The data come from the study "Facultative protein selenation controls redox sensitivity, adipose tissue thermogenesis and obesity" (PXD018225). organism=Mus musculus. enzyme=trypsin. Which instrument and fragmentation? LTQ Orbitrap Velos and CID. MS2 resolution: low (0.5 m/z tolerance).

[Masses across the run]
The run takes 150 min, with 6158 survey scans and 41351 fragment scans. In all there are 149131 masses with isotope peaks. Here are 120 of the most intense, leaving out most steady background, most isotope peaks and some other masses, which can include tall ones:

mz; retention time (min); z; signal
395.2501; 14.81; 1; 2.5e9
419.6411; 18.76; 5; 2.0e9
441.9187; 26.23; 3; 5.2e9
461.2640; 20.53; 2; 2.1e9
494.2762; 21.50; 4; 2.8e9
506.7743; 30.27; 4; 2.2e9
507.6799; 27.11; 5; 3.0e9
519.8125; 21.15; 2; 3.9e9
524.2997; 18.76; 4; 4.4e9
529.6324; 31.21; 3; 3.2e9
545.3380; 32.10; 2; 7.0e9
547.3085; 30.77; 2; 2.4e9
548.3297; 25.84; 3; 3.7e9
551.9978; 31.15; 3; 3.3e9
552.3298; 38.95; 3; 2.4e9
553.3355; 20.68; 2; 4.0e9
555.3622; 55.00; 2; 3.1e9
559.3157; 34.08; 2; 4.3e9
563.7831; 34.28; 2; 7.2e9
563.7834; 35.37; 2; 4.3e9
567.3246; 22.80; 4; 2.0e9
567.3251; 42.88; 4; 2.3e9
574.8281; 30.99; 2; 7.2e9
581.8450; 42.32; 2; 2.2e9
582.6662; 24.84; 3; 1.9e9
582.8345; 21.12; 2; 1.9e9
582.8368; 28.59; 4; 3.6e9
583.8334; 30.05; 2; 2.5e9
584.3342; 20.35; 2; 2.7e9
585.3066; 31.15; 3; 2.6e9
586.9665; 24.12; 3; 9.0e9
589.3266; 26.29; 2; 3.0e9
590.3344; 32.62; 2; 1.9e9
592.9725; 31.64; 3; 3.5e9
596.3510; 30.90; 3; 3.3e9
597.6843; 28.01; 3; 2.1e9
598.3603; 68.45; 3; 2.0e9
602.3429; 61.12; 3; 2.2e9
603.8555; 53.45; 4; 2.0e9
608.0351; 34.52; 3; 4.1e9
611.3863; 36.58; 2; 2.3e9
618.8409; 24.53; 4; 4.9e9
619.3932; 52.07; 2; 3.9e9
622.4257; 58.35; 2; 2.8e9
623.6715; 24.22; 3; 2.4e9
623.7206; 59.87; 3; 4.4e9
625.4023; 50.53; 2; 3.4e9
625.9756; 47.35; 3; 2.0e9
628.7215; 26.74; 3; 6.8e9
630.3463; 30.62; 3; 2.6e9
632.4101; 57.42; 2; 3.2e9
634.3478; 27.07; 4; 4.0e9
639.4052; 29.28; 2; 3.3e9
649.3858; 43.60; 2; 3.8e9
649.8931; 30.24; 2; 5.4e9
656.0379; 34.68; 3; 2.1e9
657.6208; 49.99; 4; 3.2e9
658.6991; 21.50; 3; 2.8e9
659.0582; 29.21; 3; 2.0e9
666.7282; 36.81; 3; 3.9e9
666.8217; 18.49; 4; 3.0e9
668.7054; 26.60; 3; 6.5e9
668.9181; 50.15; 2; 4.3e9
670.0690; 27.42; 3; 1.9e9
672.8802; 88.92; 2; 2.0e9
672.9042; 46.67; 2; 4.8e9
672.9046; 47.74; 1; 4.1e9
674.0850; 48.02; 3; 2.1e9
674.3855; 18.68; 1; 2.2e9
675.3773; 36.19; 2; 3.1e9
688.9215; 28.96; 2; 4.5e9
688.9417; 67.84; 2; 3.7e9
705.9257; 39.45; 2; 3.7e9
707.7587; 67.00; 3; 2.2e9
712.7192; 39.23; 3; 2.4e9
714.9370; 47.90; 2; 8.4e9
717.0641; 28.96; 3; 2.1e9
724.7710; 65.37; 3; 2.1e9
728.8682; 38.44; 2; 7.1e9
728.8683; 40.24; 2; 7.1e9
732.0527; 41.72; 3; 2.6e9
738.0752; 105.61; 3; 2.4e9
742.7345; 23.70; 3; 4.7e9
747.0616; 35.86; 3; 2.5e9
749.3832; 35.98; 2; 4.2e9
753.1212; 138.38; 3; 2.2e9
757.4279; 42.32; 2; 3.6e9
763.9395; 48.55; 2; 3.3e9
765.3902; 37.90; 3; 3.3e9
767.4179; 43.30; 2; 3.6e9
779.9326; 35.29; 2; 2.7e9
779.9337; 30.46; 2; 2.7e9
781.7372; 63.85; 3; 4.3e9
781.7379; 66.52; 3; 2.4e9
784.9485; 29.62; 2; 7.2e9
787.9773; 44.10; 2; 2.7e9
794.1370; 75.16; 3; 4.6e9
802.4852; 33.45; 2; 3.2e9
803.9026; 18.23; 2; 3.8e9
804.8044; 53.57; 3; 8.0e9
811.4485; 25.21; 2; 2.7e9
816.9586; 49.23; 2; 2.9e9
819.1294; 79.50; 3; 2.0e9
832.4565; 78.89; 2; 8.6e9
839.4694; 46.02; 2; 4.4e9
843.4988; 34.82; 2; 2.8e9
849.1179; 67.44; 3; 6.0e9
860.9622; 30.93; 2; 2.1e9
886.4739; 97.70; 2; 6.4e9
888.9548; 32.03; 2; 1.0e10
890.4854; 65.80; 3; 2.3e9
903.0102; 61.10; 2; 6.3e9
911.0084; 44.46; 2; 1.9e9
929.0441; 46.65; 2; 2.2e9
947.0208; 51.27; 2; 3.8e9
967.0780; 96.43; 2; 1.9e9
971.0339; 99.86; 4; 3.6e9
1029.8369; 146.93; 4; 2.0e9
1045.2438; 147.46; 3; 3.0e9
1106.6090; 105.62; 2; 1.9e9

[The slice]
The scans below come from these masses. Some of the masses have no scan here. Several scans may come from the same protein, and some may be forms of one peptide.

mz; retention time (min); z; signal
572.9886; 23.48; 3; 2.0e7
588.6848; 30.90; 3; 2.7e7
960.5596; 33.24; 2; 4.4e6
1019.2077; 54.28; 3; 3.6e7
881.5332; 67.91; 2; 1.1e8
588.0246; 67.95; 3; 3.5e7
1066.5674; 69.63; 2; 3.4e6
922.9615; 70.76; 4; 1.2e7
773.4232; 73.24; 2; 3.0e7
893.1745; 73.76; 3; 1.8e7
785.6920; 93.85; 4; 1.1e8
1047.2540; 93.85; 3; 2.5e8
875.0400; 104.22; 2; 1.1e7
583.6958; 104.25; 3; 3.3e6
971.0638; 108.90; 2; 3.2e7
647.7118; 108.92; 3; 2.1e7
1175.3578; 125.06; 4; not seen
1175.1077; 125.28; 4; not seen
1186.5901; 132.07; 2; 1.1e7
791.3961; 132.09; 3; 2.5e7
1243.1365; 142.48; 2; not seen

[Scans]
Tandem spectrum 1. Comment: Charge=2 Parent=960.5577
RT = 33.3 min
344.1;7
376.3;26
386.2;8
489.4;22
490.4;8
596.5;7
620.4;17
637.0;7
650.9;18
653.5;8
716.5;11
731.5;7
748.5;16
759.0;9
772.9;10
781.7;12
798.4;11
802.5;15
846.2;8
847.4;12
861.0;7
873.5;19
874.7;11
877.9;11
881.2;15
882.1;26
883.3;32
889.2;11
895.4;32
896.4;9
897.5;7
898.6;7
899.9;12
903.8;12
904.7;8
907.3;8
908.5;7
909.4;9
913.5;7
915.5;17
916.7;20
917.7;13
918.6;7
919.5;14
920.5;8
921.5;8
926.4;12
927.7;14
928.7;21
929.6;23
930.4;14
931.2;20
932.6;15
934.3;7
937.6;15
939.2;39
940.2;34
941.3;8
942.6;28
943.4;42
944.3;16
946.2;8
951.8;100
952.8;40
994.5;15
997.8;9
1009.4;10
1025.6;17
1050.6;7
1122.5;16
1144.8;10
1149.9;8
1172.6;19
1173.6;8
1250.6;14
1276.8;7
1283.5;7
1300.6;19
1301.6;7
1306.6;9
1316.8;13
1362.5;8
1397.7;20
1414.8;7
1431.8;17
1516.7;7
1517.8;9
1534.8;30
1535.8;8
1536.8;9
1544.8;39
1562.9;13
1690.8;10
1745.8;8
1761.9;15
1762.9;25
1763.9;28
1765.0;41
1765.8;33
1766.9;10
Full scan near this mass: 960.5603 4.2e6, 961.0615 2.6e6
Ions assigned:
376.3 y1 +K(+229.16)
489.4 y2 +L
620.4 y3 +M
748.5 y4 +Q
895.4 y5 +F
994.5 y6 +V
1122.5 y7 +Q
1250.6 y8 +Q
1397.7 y9 +F
1534.8 y10 +H
386.2 b1 +(+229.16)-R
798.4 b4 +HFQ
926.4 b5 +Q
1025.6 b6 +V
1172.6 b7 +F
1300.6 b8 +Q
1431.8 b9 +M
716.5 b9(2+)
1544.8 b10 +L
772.9 b10(2+)
731.5 y4-NH3
909.4 b5-NH3
1414.8 b9-NH3
951.8 prec-H2O(2+)
490.4 y2 iso1
896.4 y5 iso1
1173.6 b7 iso1
1301.6 b8 iso1
1535.8 y10 iso1
Sequence: (+229.16)-RHFQQVFQMLK(+229.16)
ID confidence: near certain
Not ruled out: none
Source protein: Probable arginine--tRNA ligase, mitochondrial (Rars2, Q3U186)

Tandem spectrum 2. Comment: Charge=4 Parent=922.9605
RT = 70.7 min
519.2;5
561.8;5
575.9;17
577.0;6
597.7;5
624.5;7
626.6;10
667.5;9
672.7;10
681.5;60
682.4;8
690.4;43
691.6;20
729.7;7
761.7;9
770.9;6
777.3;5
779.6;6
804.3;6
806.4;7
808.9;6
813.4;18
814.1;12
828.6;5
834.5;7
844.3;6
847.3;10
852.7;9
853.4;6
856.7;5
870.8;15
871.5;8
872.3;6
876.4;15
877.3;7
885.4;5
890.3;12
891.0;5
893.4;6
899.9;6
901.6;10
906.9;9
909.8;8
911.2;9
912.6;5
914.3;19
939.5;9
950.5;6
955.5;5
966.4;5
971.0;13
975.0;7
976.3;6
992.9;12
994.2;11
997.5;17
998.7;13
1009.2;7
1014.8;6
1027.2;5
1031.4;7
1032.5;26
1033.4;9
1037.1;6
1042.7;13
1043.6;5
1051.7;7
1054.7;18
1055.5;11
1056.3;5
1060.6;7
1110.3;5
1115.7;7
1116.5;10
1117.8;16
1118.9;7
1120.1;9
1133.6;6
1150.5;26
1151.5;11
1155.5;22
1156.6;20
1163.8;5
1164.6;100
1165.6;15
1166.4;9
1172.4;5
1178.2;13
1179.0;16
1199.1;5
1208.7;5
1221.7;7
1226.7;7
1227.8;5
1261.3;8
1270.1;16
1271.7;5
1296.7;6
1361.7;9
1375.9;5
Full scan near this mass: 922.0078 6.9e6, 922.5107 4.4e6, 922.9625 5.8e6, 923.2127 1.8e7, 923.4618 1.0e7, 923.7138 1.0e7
Ions assigned:
779.6 y7
690.4 y10(2+) +K(+229.16)NE
992.9 y15(2+)
1042.7 y16(2+) +V
1116.5 y17(2+) +F
1164.6 y18(2+) +P
1221.7 y19(2+) +N
1270.1 y20(2+) +P
847.3 y20(3+)
939.5 b5
1150.5 b7 +PN
575.9 b7(2+)
1361.7 b9 +PN
681.5 b9(2+)
975.0 b14(2+)
971.0 b20(3+)
1133.6 b7-NH3
1032.5 b15(2+) or b22(3+)
1155.5 b17(2+) or y18-H2O(2+)
1151.5 b7 iso1
Sequence: (+229.16)-ERYNFPNPNPFVEDDMDK(+229.16)NEIASVAYR
ID confidence: near certain
Not ruled out: none
Source protein: Eukaryotic translation initiation factor 3 subunit D (Eif3d, O70194)

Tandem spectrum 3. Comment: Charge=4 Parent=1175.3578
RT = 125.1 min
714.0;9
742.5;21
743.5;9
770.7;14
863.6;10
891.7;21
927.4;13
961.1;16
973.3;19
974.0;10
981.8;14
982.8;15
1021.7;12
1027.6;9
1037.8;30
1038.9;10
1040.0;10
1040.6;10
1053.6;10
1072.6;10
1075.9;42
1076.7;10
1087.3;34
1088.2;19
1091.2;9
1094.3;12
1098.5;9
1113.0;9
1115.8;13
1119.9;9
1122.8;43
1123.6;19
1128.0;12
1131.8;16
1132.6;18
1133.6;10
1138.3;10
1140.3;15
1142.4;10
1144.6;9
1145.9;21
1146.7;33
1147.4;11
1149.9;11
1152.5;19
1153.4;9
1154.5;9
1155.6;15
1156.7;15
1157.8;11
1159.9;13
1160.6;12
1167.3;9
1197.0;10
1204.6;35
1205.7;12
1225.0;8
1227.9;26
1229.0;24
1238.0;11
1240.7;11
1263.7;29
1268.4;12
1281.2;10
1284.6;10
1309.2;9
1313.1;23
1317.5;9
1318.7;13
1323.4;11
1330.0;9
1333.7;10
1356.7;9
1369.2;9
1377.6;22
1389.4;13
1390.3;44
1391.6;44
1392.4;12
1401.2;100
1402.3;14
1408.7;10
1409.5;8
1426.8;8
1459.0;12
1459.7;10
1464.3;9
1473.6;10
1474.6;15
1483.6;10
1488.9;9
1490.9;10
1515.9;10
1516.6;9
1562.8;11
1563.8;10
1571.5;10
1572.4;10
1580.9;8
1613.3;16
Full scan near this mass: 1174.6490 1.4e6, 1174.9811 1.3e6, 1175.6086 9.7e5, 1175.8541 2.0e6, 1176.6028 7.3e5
Ions assigned:
1204.6 y11
1040.0 y18(2+)
1227.9 y21(2+) +YPD
1515.9 y26(2+)
863.6 b3 +(+229.16)-K(+229.16)LY
1263.7 b7
1426.8 b8 +Y
714.0 b8(2+)
770.7 b9(2+) +L
891.7 b11(2+) +QN
1087.3 b14(2+) +YEV
1122.8 b15(2+) +A
1459.0 y25(2+) or b20-H2O(2+)
1205.7 y11 iso1
Sequence: (+229.16)-K(+229.16)LYPSESYLQNYEVAYPDC(+125.05)SPVHLISEASLVDLNTR with an M+1 precursor
ID confidence: toss-up
Not ruled out: (+229.16)-K(+229.16)LYPSESYLQNYEVAYPDC(+125.05)SPVHLISEASLVDLN(+0.98)TR (long shot)
The 1 Da shift has two readings: isotope or deamidation.
Source protein: Mitochondrial amidoxime reducing component 2 (Mtarc2, Q922Q1), if the peptide is right

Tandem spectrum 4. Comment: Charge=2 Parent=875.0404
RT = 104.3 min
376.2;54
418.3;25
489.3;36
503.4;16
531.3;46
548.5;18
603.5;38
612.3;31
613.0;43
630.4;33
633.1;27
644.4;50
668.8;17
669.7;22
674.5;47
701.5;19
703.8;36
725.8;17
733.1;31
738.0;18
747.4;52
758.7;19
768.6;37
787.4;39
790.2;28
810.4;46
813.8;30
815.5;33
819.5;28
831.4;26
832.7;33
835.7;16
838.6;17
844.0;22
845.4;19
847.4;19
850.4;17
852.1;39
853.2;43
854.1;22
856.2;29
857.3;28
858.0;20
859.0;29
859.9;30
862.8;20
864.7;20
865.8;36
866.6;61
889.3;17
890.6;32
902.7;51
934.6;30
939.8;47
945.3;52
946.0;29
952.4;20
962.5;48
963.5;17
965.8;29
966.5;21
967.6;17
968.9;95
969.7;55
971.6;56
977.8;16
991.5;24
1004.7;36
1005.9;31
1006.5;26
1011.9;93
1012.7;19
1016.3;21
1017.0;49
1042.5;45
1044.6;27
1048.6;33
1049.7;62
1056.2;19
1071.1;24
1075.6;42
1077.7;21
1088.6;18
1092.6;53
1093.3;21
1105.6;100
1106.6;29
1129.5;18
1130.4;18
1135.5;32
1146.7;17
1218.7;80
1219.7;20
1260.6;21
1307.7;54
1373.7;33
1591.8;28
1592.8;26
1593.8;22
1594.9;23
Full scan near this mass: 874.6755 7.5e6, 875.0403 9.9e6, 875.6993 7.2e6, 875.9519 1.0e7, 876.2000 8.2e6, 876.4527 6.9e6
Ions assigned:
376.2 y1 +K(+229.16)
489.3 y2 +L
603.5 y3 +N
674.5 y4 +A
787.4 y5 +I
934.6 y6 +F
1048.6 y7 +N
1105.6 y8 +G
1218.7 y9 +I
418.3 b2 +(+229.16)-ST
531.3 b3 +I
644.4 b4 +I
701.5 b5 +G
815.5 b6 +N
962.5 b7 +F
1075.6 b8 +I
1146.7 b9 +A
1260.6 b10 +N
1373.7 b11 +L
1088.6 y8-NH3
503.4 a3
865.8 prec-H2O(2+)
963.5 b7 iso1
1106.6 y8 iso1
1219.7 y9 iso1
Sequence: (+229.16)-STIIGNFIANLK(+229.16)
ID confidence: near certain
Not ruled out: none
Source protein: Probable arginine--tRNA ligase, mitochondrial (Rars2, Q3U186)

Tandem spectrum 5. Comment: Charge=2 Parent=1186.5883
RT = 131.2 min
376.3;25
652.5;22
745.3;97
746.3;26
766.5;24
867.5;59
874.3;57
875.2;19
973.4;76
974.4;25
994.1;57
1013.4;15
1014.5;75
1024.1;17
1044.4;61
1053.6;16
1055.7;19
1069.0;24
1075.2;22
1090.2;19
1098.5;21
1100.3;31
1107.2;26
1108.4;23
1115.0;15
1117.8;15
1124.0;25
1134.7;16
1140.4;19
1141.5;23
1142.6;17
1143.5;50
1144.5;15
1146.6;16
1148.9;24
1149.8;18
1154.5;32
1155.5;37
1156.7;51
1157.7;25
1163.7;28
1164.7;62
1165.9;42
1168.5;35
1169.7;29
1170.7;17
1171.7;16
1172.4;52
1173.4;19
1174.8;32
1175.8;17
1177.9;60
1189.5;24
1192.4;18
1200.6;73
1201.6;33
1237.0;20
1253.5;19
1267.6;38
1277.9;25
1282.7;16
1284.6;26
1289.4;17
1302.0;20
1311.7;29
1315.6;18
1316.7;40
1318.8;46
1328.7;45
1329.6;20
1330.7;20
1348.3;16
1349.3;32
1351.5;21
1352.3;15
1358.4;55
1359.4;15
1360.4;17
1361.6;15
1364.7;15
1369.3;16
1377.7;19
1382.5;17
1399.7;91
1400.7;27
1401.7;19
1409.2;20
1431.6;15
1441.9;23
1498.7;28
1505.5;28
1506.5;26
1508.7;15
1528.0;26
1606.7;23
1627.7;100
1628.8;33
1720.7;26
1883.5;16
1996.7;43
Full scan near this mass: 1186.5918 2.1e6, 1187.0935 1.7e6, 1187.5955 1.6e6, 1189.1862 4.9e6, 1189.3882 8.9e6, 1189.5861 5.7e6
Ions assigned:
376.3 y1 +K(+229.16)
652.5 y3 +YL
766.5 y4 +N
867.5 y5 +T
1014.5 y6 +F
1200.6 y7 +W
1328.7 y8 +Q
1399.7 y9 +A
1498.7 y10 +V
1627.7 y11 +E
745.3 b4
874.3 b5 +E
973.4 b6 +V
1044.4 b7 +A
1172.4 b8 +Q
1358.4 b9 +W
1505.5 b10 +F
1606.7 b11 +T
1720.7 b12 +N
1311.7 y8-NH3
1154.5 b8-H2O
1155.5 b8-NH3
1177.9 prec-H2O(2+)
746.3 b4 iso1
875.2 b5 iso1
974.4 b6 iso1
1173.4 b8 iso1
1201.6 y7 iso1
1329.6 y8 iso1
1359.4 b9 iso1
1400.7 y9 iso1
1506.5 b10 iso1
1628.8 y11 iso1
Sequence: (+229.16)-DC(+125.05)GDEVAQWFTNYLK(+229.16)
ID confidence: near certain
Not ruled out: none
Source protein: Mitochondrial amidoxime reducing component 2 (Mtarc2, Q922Q1)

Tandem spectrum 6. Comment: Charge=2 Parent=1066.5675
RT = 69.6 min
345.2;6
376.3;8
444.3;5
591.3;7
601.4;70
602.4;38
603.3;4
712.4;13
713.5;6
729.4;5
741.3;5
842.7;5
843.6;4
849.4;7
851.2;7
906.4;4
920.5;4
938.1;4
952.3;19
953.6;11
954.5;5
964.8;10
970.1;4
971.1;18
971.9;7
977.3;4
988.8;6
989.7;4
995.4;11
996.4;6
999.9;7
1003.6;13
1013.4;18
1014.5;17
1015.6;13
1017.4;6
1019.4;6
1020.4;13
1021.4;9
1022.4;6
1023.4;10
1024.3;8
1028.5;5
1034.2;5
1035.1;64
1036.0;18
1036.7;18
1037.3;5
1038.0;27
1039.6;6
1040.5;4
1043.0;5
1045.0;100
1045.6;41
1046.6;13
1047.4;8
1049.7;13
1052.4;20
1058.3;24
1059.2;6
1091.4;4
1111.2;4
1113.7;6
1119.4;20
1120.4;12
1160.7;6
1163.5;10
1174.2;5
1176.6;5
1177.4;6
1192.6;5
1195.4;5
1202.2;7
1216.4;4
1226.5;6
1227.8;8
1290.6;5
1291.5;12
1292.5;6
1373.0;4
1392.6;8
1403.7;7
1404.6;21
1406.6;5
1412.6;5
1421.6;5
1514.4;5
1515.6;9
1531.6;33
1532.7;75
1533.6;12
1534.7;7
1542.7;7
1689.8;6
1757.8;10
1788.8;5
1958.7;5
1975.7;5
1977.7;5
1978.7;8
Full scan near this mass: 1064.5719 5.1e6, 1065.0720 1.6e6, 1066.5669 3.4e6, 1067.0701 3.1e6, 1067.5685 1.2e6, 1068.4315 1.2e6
Ions assigned:
376.3 y1 +K(+229.16)
601.4 y4 +PGA
729.4 y5 +Q
1013.4 y8 +GNL
1226.5 y10 +NV
345.2 b1 +(+229.16)-D
444.3 b2 +V
591.3 b3 +F
906.4 b5 +SC(+125.05)
1020.4 b6 +N
1119.4 b7 +V
1176.6 b8 +G
1290.6 b9 +N
1403.7 b10 +L
1531.6 b11 +Q
712.4 y5-NH3
1003.6 b6-NH3
1091.4 a7
1058.3 prec-NH3(2+)
713.5 y5-NH3 iso1
1021.4 b6 iso1
1120.4 b7 iso1
Sequence: (+229.16)-DVFSC(+125.05)NVGNLQPGAK(+229.16)
ID confidence: near certain
Not ruled out: none
Source protein: von Willebrand factor A domain-containing protein 5A (Vwa5a, Q99KC8)

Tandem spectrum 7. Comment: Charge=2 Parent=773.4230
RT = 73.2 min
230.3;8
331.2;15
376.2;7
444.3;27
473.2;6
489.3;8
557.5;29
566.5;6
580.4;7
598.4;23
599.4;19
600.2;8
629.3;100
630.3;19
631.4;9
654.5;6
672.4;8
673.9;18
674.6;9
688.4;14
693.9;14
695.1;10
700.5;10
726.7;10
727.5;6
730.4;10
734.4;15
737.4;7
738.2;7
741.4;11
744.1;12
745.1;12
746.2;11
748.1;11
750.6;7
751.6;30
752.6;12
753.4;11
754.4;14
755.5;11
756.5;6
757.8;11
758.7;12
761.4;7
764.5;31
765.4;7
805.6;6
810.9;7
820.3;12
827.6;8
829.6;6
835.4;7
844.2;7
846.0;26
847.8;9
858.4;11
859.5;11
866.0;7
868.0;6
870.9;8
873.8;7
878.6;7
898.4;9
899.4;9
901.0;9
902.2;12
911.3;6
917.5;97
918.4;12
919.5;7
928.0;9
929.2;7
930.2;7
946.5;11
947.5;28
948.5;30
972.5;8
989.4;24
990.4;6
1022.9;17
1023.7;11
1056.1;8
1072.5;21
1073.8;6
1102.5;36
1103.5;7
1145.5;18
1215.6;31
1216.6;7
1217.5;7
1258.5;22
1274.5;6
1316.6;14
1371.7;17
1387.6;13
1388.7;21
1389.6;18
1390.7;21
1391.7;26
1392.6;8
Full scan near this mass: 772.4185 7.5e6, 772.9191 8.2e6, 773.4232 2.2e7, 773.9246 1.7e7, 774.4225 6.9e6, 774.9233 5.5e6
Ions assigned:
629.3 y4
858.4 y6 +ND
989.4 y7 +M
1102.5 y8 +I
1215.6 y9 +I
331.2 b1 +(+229.16)-T
444.3 b2 +I
557.5 b3 +I
688.4 b4 +M
917.5 b6 +ND
1145.5 b7 +C(+125.05)
1258.5 b8 +I
1371.7 b9 +I
972.5 y7-NH3
899.4 b6-H2O
764.5 prec-H2O(2+)
630.3 y4 iso1
918.4 b6 iso1
990.4 y7 iso1
1103.5 y8 iso1
1216.6 y9 iso1
Sequence: (+229.16)-TIIMNDC(+125.05)IIR
ID confidence: near certain
Not ruled out: none
Source protein: Dynactin subunit 5 (Dctn5, Q9QZB9)

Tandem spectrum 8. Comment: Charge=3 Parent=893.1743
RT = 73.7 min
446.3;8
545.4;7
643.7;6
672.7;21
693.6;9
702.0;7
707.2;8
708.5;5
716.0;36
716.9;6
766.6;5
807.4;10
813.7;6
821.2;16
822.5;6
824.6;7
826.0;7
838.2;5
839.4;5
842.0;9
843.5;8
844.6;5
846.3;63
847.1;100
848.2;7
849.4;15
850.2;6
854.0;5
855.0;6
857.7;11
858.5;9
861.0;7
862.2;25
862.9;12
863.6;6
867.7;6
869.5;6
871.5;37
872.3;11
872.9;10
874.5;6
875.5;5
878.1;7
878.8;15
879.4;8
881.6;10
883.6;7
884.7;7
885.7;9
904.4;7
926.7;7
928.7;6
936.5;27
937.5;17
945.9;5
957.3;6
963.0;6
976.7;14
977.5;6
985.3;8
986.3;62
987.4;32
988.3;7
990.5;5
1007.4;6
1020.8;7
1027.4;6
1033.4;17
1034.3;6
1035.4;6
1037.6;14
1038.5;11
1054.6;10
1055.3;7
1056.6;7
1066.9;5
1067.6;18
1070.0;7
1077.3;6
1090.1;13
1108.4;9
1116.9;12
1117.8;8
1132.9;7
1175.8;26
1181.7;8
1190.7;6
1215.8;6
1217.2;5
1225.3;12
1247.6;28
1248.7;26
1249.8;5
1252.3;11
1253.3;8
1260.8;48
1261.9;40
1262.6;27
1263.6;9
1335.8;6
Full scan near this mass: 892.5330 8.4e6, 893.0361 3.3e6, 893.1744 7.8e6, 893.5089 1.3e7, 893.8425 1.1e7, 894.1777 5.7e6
Ions assigned:
839.4 y8
936.5 y9 +P
1037.6 y10 +T
1247.6 y12 +PL
846.3 y14(2+) +K(+229.16)S
1067.6 y17(2+) +YYD
1116.9 y18(2+) +V
446.3 b2 +(+229.16)-SE
986.3 b6
716.0 b8(2+) +K(+229.16)S
821.2 b10(2+) +PL
1033.4 b14(2+)
1090.1 b15(2+) +L
1252.3 b19(2+)
871.5 b11(2+) or b5
976.7 b13(2+) or y16-H2O(2+)
937.5 y9 iso1
987.4 b6 iso1
1038.5 y10 iso1
1248.7 y12 iso1
Sequence: (+229.16)-SEVYYDK(+229.16)SPLTPILLGNPGR
ID confidence: near certain
Not ruled out: none
Source protein: 11-beta-hydroxysteroid dehydrogenase 1 (Hsd11b1, P50172)

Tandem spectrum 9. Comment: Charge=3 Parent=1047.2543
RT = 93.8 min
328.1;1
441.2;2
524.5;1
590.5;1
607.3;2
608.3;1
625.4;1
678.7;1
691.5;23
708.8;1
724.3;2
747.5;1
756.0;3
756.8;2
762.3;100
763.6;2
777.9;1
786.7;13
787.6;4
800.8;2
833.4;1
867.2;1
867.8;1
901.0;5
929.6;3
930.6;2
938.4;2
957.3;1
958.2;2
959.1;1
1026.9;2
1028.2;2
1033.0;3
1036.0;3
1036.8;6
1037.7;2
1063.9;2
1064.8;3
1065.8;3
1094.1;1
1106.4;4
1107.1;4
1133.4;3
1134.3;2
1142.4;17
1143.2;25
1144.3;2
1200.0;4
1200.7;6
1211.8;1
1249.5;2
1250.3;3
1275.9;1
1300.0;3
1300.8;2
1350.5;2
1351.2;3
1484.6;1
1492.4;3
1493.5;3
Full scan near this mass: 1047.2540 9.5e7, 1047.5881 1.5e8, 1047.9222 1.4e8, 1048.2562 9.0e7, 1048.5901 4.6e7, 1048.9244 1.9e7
Ions assigned:
929.6 y6
786.7 y9(2+) +RK(+229.16)E
1036.0 y14(2+)
691.5 y14(3+)
1142.4 y16(2+) +PD
762.3 y16(3+)
1200.0 y17(2+) +D
1300.0 y19(2+) +TV
1106.4 b17(2+)
930.6 y6 iso1
Sequence: C(+125.05)VLTTVDPDTGIIDRK(+229.16)EPLETLK(+229.16)
ID confidence: near certain
Not ruled out: none
Source protein: Mitochondrial amidoxime reducing component 2 (Mtarc2, Q922Q1)

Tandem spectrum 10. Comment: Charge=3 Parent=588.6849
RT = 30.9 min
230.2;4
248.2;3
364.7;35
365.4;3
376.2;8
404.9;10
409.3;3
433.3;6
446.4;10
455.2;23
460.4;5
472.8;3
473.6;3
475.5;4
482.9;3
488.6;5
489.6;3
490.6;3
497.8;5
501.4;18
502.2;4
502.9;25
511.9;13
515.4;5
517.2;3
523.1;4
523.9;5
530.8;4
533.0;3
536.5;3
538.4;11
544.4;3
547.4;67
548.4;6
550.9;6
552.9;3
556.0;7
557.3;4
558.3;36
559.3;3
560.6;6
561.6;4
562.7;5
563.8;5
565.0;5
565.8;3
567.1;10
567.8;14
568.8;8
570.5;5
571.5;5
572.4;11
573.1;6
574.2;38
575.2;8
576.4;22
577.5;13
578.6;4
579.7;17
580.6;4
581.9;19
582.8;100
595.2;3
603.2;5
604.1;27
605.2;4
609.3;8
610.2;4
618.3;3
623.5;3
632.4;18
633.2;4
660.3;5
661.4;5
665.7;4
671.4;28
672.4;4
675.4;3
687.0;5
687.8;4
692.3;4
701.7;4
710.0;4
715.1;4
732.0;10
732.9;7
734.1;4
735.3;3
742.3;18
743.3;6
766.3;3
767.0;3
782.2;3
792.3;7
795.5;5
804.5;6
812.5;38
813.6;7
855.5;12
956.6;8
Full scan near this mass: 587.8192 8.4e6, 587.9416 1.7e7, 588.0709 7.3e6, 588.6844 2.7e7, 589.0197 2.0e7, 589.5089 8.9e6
Ions assigned:
501.4 y5
742.3 y8 +ALG
855.5 y9 +I
956.6 y10 +T
404.9 b6(2+)
455.2 b7(2+) +T
511.9 b8(2+) +I
632.4 b11(2+) +ALG
502.9 b8-H2O(2+)
538.4 b9-H2O(2+) or y11-H2O(2+)
547.4 y11(2+) or b9(2+)
558.3 y6 or b4
604.1 y12(2+) or b10(2+)
671.4 y7 or b5
582.8 prec-H2O(3+)
502.2 y5 iso1
743.3 y8 iso1
Sequence: (+229.16)-SGAIIHTIALGPSAAR
ID confidence: near certain
Not ruled out: none
Source protein: Calcium-activated chloride channel regulator 3A-1 (Clca3a1, Q9QX15)

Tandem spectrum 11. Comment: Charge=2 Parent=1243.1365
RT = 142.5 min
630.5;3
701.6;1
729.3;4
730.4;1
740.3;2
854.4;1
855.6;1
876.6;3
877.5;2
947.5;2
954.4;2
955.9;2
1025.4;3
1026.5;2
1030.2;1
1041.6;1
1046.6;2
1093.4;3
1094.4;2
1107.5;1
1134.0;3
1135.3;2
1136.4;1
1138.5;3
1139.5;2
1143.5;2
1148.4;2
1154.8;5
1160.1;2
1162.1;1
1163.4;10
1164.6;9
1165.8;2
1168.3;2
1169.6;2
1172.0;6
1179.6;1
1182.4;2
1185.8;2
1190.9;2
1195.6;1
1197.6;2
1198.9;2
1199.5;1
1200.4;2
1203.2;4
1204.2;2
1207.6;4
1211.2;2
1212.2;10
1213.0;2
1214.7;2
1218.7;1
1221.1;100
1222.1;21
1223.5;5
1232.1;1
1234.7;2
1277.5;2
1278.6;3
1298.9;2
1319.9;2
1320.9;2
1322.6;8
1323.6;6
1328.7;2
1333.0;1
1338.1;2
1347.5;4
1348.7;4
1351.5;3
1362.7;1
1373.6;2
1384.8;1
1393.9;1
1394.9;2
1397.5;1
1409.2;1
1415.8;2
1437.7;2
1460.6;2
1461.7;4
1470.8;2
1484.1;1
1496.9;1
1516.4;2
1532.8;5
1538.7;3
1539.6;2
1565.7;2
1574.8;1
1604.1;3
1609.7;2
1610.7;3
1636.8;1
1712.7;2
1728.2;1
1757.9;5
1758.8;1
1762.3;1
Ions assigned:
630.5 b4
729.3 b5 +V
876.6 b6 +F
1163.4 b9 +ATD
1234.7 b10 +A
1347.5 b11 +I
730.4 b5 iso1
877.5 b6 iso1
1164.6 b9 iso1
Sequence: (+229.16)-TQGNVFATDAILATLM(+15.99)SC(+125.05)TR with an M+2 precursor
ID confidence: toss-up
Not ruled out: none
Source protein: Eukaryotic translation initiation factor 3 subunit D (Eif3d, O70194), if the peptide is right

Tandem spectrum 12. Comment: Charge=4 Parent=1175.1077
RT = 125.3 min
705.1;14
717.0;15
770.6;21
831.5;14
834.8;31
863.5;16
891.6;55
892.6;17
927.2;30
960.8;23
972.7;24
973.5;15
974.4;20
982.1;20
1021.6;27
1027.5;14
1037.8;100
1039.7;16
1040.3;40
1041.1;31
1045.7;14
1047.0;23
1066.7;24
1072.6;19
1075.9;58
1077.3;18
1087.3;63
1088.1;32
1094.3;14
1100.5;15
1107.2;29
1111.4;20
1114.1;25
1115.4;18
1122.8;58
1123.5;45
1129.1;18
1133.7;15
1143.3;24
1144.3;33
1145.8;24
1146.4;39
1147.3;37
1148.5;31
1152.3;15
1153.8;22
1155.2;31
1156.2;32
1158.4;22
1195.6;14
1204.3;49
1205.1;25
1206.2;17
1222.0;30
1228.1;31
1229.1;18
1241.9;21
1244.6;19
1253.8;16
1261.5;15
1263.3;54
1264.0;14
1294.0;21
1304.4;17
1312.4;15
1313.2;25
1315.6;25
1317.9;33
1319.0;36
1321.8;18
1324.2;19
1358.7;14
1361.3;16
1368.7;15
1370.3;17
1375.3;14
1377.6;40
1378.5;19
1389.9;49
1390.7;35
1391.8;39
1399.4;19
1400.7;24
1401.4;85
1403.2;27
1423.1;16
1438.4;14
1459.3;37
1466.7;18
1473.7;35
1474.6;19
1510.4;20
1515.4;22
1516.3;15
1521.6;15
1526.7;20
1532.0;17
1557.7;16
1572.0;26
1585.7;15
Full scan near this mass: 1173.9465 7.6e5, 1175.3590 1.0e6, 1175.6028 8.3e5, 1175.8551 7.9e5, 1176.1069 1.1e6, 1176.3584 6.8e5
Ions assigned:
717.0 y6
1204.3 y11
1040.3 y18(2+)
1146.4 y20(2+) +PD
1312.4 y23(2+) +VAY
1377.6 y24(2+) +E
891.6 b11(2+)
1158.4 b6-H2O
1521.6 b9-H2O
1263.3 y22(2+) or b7
Sequence: (+229.16)-K(+229.16)LYPSESYLQNYEVAYPDC(+125.05)SPVHLISEASLVDLNTR
ID confidence: near certain
Not ruled out: none
Source protein: Mitochondrial amidoxime reducing component 2 (Mtarc2, Q922Q1)

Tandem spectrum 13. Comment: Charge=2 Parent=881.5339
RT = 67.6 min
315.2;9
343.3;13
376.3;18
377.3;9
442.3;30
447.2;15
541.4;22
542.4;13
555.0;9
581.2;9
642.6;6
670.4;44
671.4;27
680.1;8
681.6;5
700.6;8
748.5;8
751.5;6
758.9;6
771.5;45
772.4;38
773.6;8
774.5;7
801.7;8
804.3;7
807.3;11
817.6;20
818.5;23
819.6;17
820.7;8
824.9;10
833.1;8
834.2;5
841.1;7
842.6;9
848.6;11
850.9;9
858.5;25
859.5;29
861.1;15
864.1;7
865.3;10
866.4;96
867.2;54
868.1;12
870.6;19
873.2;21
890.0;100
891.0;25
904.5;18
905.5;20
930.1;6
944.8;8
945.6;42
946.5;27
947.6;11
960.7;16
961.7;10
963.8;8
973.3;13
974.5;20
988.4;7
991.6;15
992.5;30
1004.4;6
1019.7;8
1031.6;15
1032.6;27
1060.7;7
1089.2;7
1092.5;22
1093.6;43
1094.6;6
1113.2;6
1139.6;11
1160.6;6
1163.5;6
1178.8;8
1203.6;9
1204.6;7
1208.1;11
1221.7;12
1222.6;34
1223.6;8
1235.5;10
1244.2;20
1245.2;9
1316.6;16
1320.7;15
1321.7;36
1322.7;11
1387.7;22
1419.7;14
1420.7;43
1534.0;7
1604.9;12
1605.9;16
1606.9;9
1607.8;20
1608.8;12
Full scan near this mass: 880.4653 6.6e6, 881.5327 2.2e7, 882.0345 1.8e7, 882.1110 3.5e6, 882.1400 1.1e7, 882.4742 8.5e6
Ions assigned:
376.3 y1 +K(+229.16)
447.2 y2 +A
771.5 y5 +PNI
858.5 y6 +S
945.6 y7 +S
1092.5 y8 +F
1221.7 y9 +E
1320.7 y10 +V
1419.7 y11 +V
343.3 b1 +(+229.16)-I
442.3 b2 +V
541.4 b3 +V
670.4 b4 +E
817.6 b5 +F
904.5 b6 +S
991.6 b7 +S
1203.6 y9-H2O
315.2 a1
642.6 a4
1060.7 a8
946.5 y7 iso1
Sequence: (+229.16)-IVVEFSSPNIAK(+229.16)
ID confidence: near certain
Not ruled out: none
Source protein: Probable arginine--tRNA ligase, mitochondrial (Rars2, Q3U186)

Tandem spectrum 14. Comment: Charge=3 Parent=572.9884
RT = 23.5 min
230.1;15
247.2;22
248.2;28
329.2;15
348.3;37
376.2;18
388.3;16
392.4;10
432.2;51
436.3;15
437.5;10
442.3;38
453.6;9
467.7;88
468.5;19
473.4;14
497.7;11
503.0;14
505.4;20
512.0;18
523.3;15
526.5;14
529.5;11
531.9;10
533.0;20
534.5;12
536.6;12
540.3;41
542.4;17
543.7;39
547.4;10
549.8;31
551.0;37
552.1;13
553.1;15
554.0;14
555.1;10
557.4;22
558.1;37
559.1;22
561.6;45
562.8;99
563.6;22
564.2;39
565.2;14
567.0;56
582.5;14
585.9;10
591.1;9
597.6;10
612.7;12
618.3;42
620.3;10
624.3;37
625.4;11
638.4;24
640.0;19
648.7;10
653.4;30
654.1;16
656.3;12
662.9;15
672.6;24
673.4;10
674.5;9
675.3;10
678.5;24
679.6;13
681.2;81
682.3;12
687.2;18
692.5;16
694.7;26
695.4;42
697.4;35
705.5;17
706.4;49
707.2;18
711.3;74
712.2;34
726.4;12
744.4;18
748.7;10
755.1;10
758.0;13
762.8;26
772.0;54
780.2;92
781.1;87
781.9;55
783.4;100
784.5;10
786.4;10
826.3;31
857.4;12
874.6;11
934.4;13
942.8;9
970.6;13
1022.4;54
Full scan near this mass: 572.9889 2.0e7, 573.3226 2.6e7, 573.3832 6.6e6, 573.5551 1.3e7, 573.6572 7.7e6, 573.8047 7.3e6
Ions assigned:
624.3 y6
826.3 y8 +MA
1022.4 y10 +PV
638.4 y12(2+) +PR
694.7 y13(2+) +I
329.2 b1 +(+229.16)-V
442.3 b2 +I
547.4 b8(2+)
662.9 b11(2+) +GSS
706.4 b12(2+) +S
772.0 b13(2+) +M
348.3 y7(2+) or b4(2+)
512.0 b7(2+) or y10(2+)
695.4 b4 or y7
625.4 y6 iso1
Sequence: (+229.16)-VIPRPVMAGSSSMR
ID confidence: near certain
Not ruled out: none
Source protein: von Willebrand factor A domain-containing protein 5A (Vwa5a, Q99KC8)

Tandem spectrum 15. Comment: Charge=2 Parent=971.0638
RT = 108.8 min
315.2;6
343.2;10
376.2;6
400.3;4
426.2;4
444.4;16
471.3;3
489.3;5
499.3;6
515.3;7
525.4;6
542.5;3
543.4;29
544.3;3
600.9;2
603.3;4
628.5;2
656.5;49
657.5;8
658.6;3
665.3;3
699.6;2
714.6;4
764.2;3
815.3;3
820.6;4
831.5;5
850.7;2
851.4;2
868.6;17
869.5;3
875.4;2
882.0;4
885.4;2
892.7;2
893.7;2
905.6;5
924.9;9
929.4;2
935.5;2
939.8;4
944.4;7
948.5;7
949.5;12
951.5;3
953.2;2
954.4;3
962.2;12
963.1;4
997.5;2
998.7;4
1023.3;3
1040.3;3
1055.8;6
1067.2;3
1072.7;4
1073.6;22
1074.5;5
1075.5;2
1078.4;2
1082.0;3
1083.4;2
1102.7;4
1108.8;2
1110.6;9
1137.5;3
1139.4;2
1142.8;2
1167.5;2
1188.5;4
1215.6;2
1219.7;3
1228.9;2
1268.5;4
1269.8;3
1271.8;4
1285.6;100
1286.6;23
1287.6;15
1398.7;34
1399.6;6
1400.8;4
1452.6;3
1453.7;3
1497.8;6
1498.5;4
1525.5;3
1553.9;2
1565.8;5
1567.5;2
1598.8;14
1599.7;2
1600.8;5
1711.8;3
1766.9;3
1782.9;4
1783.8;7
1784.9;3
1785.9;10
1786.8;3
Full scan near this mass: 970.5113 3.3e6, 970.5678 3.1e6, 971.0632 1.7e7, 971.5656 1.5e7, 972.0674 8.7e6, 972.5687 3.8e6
Ions assigned:
376.2 y1 +K(+229.16)
489.3 y2 +L
831.5 y4 +C(+125.05)N
1073.6 y6 +EL
1188.5 y7 +D
1285.6 y8 +P
1398.7 y9 +L
1497.8 y10 +V
1598.8 y11 +T
343.2 b1 +(+229.16)-L
444.4 b2 +T
543.4 b3 +V
656.5 b4 +L
868.6 b6 +PD
997.5 b7 +E
1110.6 b8 +L
1565.8 b11 +C(+125.05)NL
471.3 y2-H2O
426.2 b2-H2O
525.4 b3-H2O
315.2 a1
515.3 a3
628.5 a4
962.2 prec-H2O(2+)
544.3 b3 iso1
657.5 b4 iso1
869.5 b6 iso1
1074.5 y6 iso1
1286.6 y8 iso1
1399.6 y9 iso1
1599.7 y11 iso1
Sequence: (+229.16)-LTVLPDELC(+125.05)NLK(+229.16)
ID confidence: near certain
Not ruled out: none
Source protein: Leucine-rich repeat-containing protein 57 (Lrrc57, Q9D1G5)

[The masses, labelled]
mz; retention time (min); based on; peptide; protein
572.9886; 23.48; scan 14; (+229.16)-VIPRPVMAGSSSMR; Vwa5a
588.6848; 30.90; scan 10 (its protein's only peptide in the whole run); (+229.16)-SGAIIHTIALGPSAAR; Clca3a1 (rests on one peptide)
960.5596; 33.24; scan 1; (+229.16)-RHFQQVFQMLK(+229.16); Rars2
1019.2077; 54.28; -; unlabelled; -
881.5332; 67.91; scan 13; (+229.16)-IVVEFSSPNIAK(+229.16); Rars2
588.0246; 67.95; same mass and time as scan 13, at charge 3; (+229.16)-IVVEFSSPNIAK(+229.16); Rars2
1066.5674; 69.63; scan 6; (+229.16)-DVFSC(+125.05)NVGNLQPGAK(+229.16); Vwa5a
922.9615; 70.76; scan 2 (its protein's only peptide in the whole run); (+229.16)-ERYNFPNPNPFVEDDMDK(+229.16)NEIASVAYR; Eif3d (rests on one peptide)
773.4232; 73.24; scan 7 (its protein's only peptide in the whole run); (+229.16)-TIIMNDC(+125.05)IIR; Dctn5 (rests on one peptide)
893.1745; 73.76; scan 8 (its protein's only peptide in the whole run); (+229.16)-SEVYYDK(+229.16)SPLTPILLGNPGR; Hsd11b1 (rests on one peptide)
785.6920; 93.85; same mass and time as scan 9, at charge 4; C(+125.05)VLTTVDPDTGIIDRK(+229.16)EPLETLK(+229.16); Mtarc2
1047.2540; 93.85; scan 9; C(+125.05)VLTTVDPDTGIIDRK(+229.16)EPLETLK(+229.16); Mtarc2
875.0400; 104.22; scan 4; (+229.16)-STIIGNFIANLK(+229.16); Rars2
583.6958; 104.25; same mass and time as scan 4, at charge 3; (+229.16)-STIIGNFIANLK(+229.16); Rars2
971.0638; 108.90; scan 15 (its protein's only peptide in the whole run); (+229.16)-LTVLPDELC(+125.05)NLK(+229.16); Lrrc57 (rests on one peptide)
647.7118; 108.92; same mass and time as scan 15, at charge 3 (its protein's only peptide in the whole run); (+229.16)-LTVLPDELC(+125.05)NLK(+229.16); Lrrc57 (rests on one peptide)
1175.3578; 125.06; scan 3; (+229.16)-K(+229.16)LYPSESYLQNYEVAYPDC(+125.05)SPVHLISEASLVDLNTR with an M+1 precursor (uncertain); Mtarc2, if the peptide is right
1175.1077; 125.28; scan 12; (+229.16)-K(+229.16)LYPSESYLQNYEVAYPDC(+125.05)SPVHLISEASLVDLNTR; Mtarc2
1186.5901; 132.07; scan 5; (+229.16)-DC(+125.05)GDEVAQWFTNYLK(+229.16); Mtarc2
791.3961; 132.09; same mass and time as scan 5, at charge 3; (+229.16)-DC(+125.05)GDEVAQWFTNYLK(+229.16); Mtarc2
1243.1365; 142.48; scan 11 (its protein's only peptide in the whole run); (+229.16)-TQGNVFATDAILATLM(+15.99)SC(+125.05)TR with an M+2 precursor (uncertain); Eif3d, if the peptide is right (rests on one peptide)

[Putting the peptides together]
- Scans 1, 4 and 13: 3 peptides of Probable arginine--tRNA ligase, mitochondrial (Rars2, Q3U186). These scans cover residues 127-138, 147-158 and 352-362 of its 578 residues.
- Scans 5, 9 and 12: 3 peptides of Mitochondrial amidoxime reducing component 2 (Mtarc2, Q922Q1). These scans cover residues 159-173, 193-228 and 274-296 of its 338 residues. Scan 3 may belong here too.
- Scans 6 and 14: 2 peptides of von Willebrand factor A domain-containing protein 5A (Vwa5a, Q99KC8). These scans cover residues 108-122 and 607-620 of its 793 residues.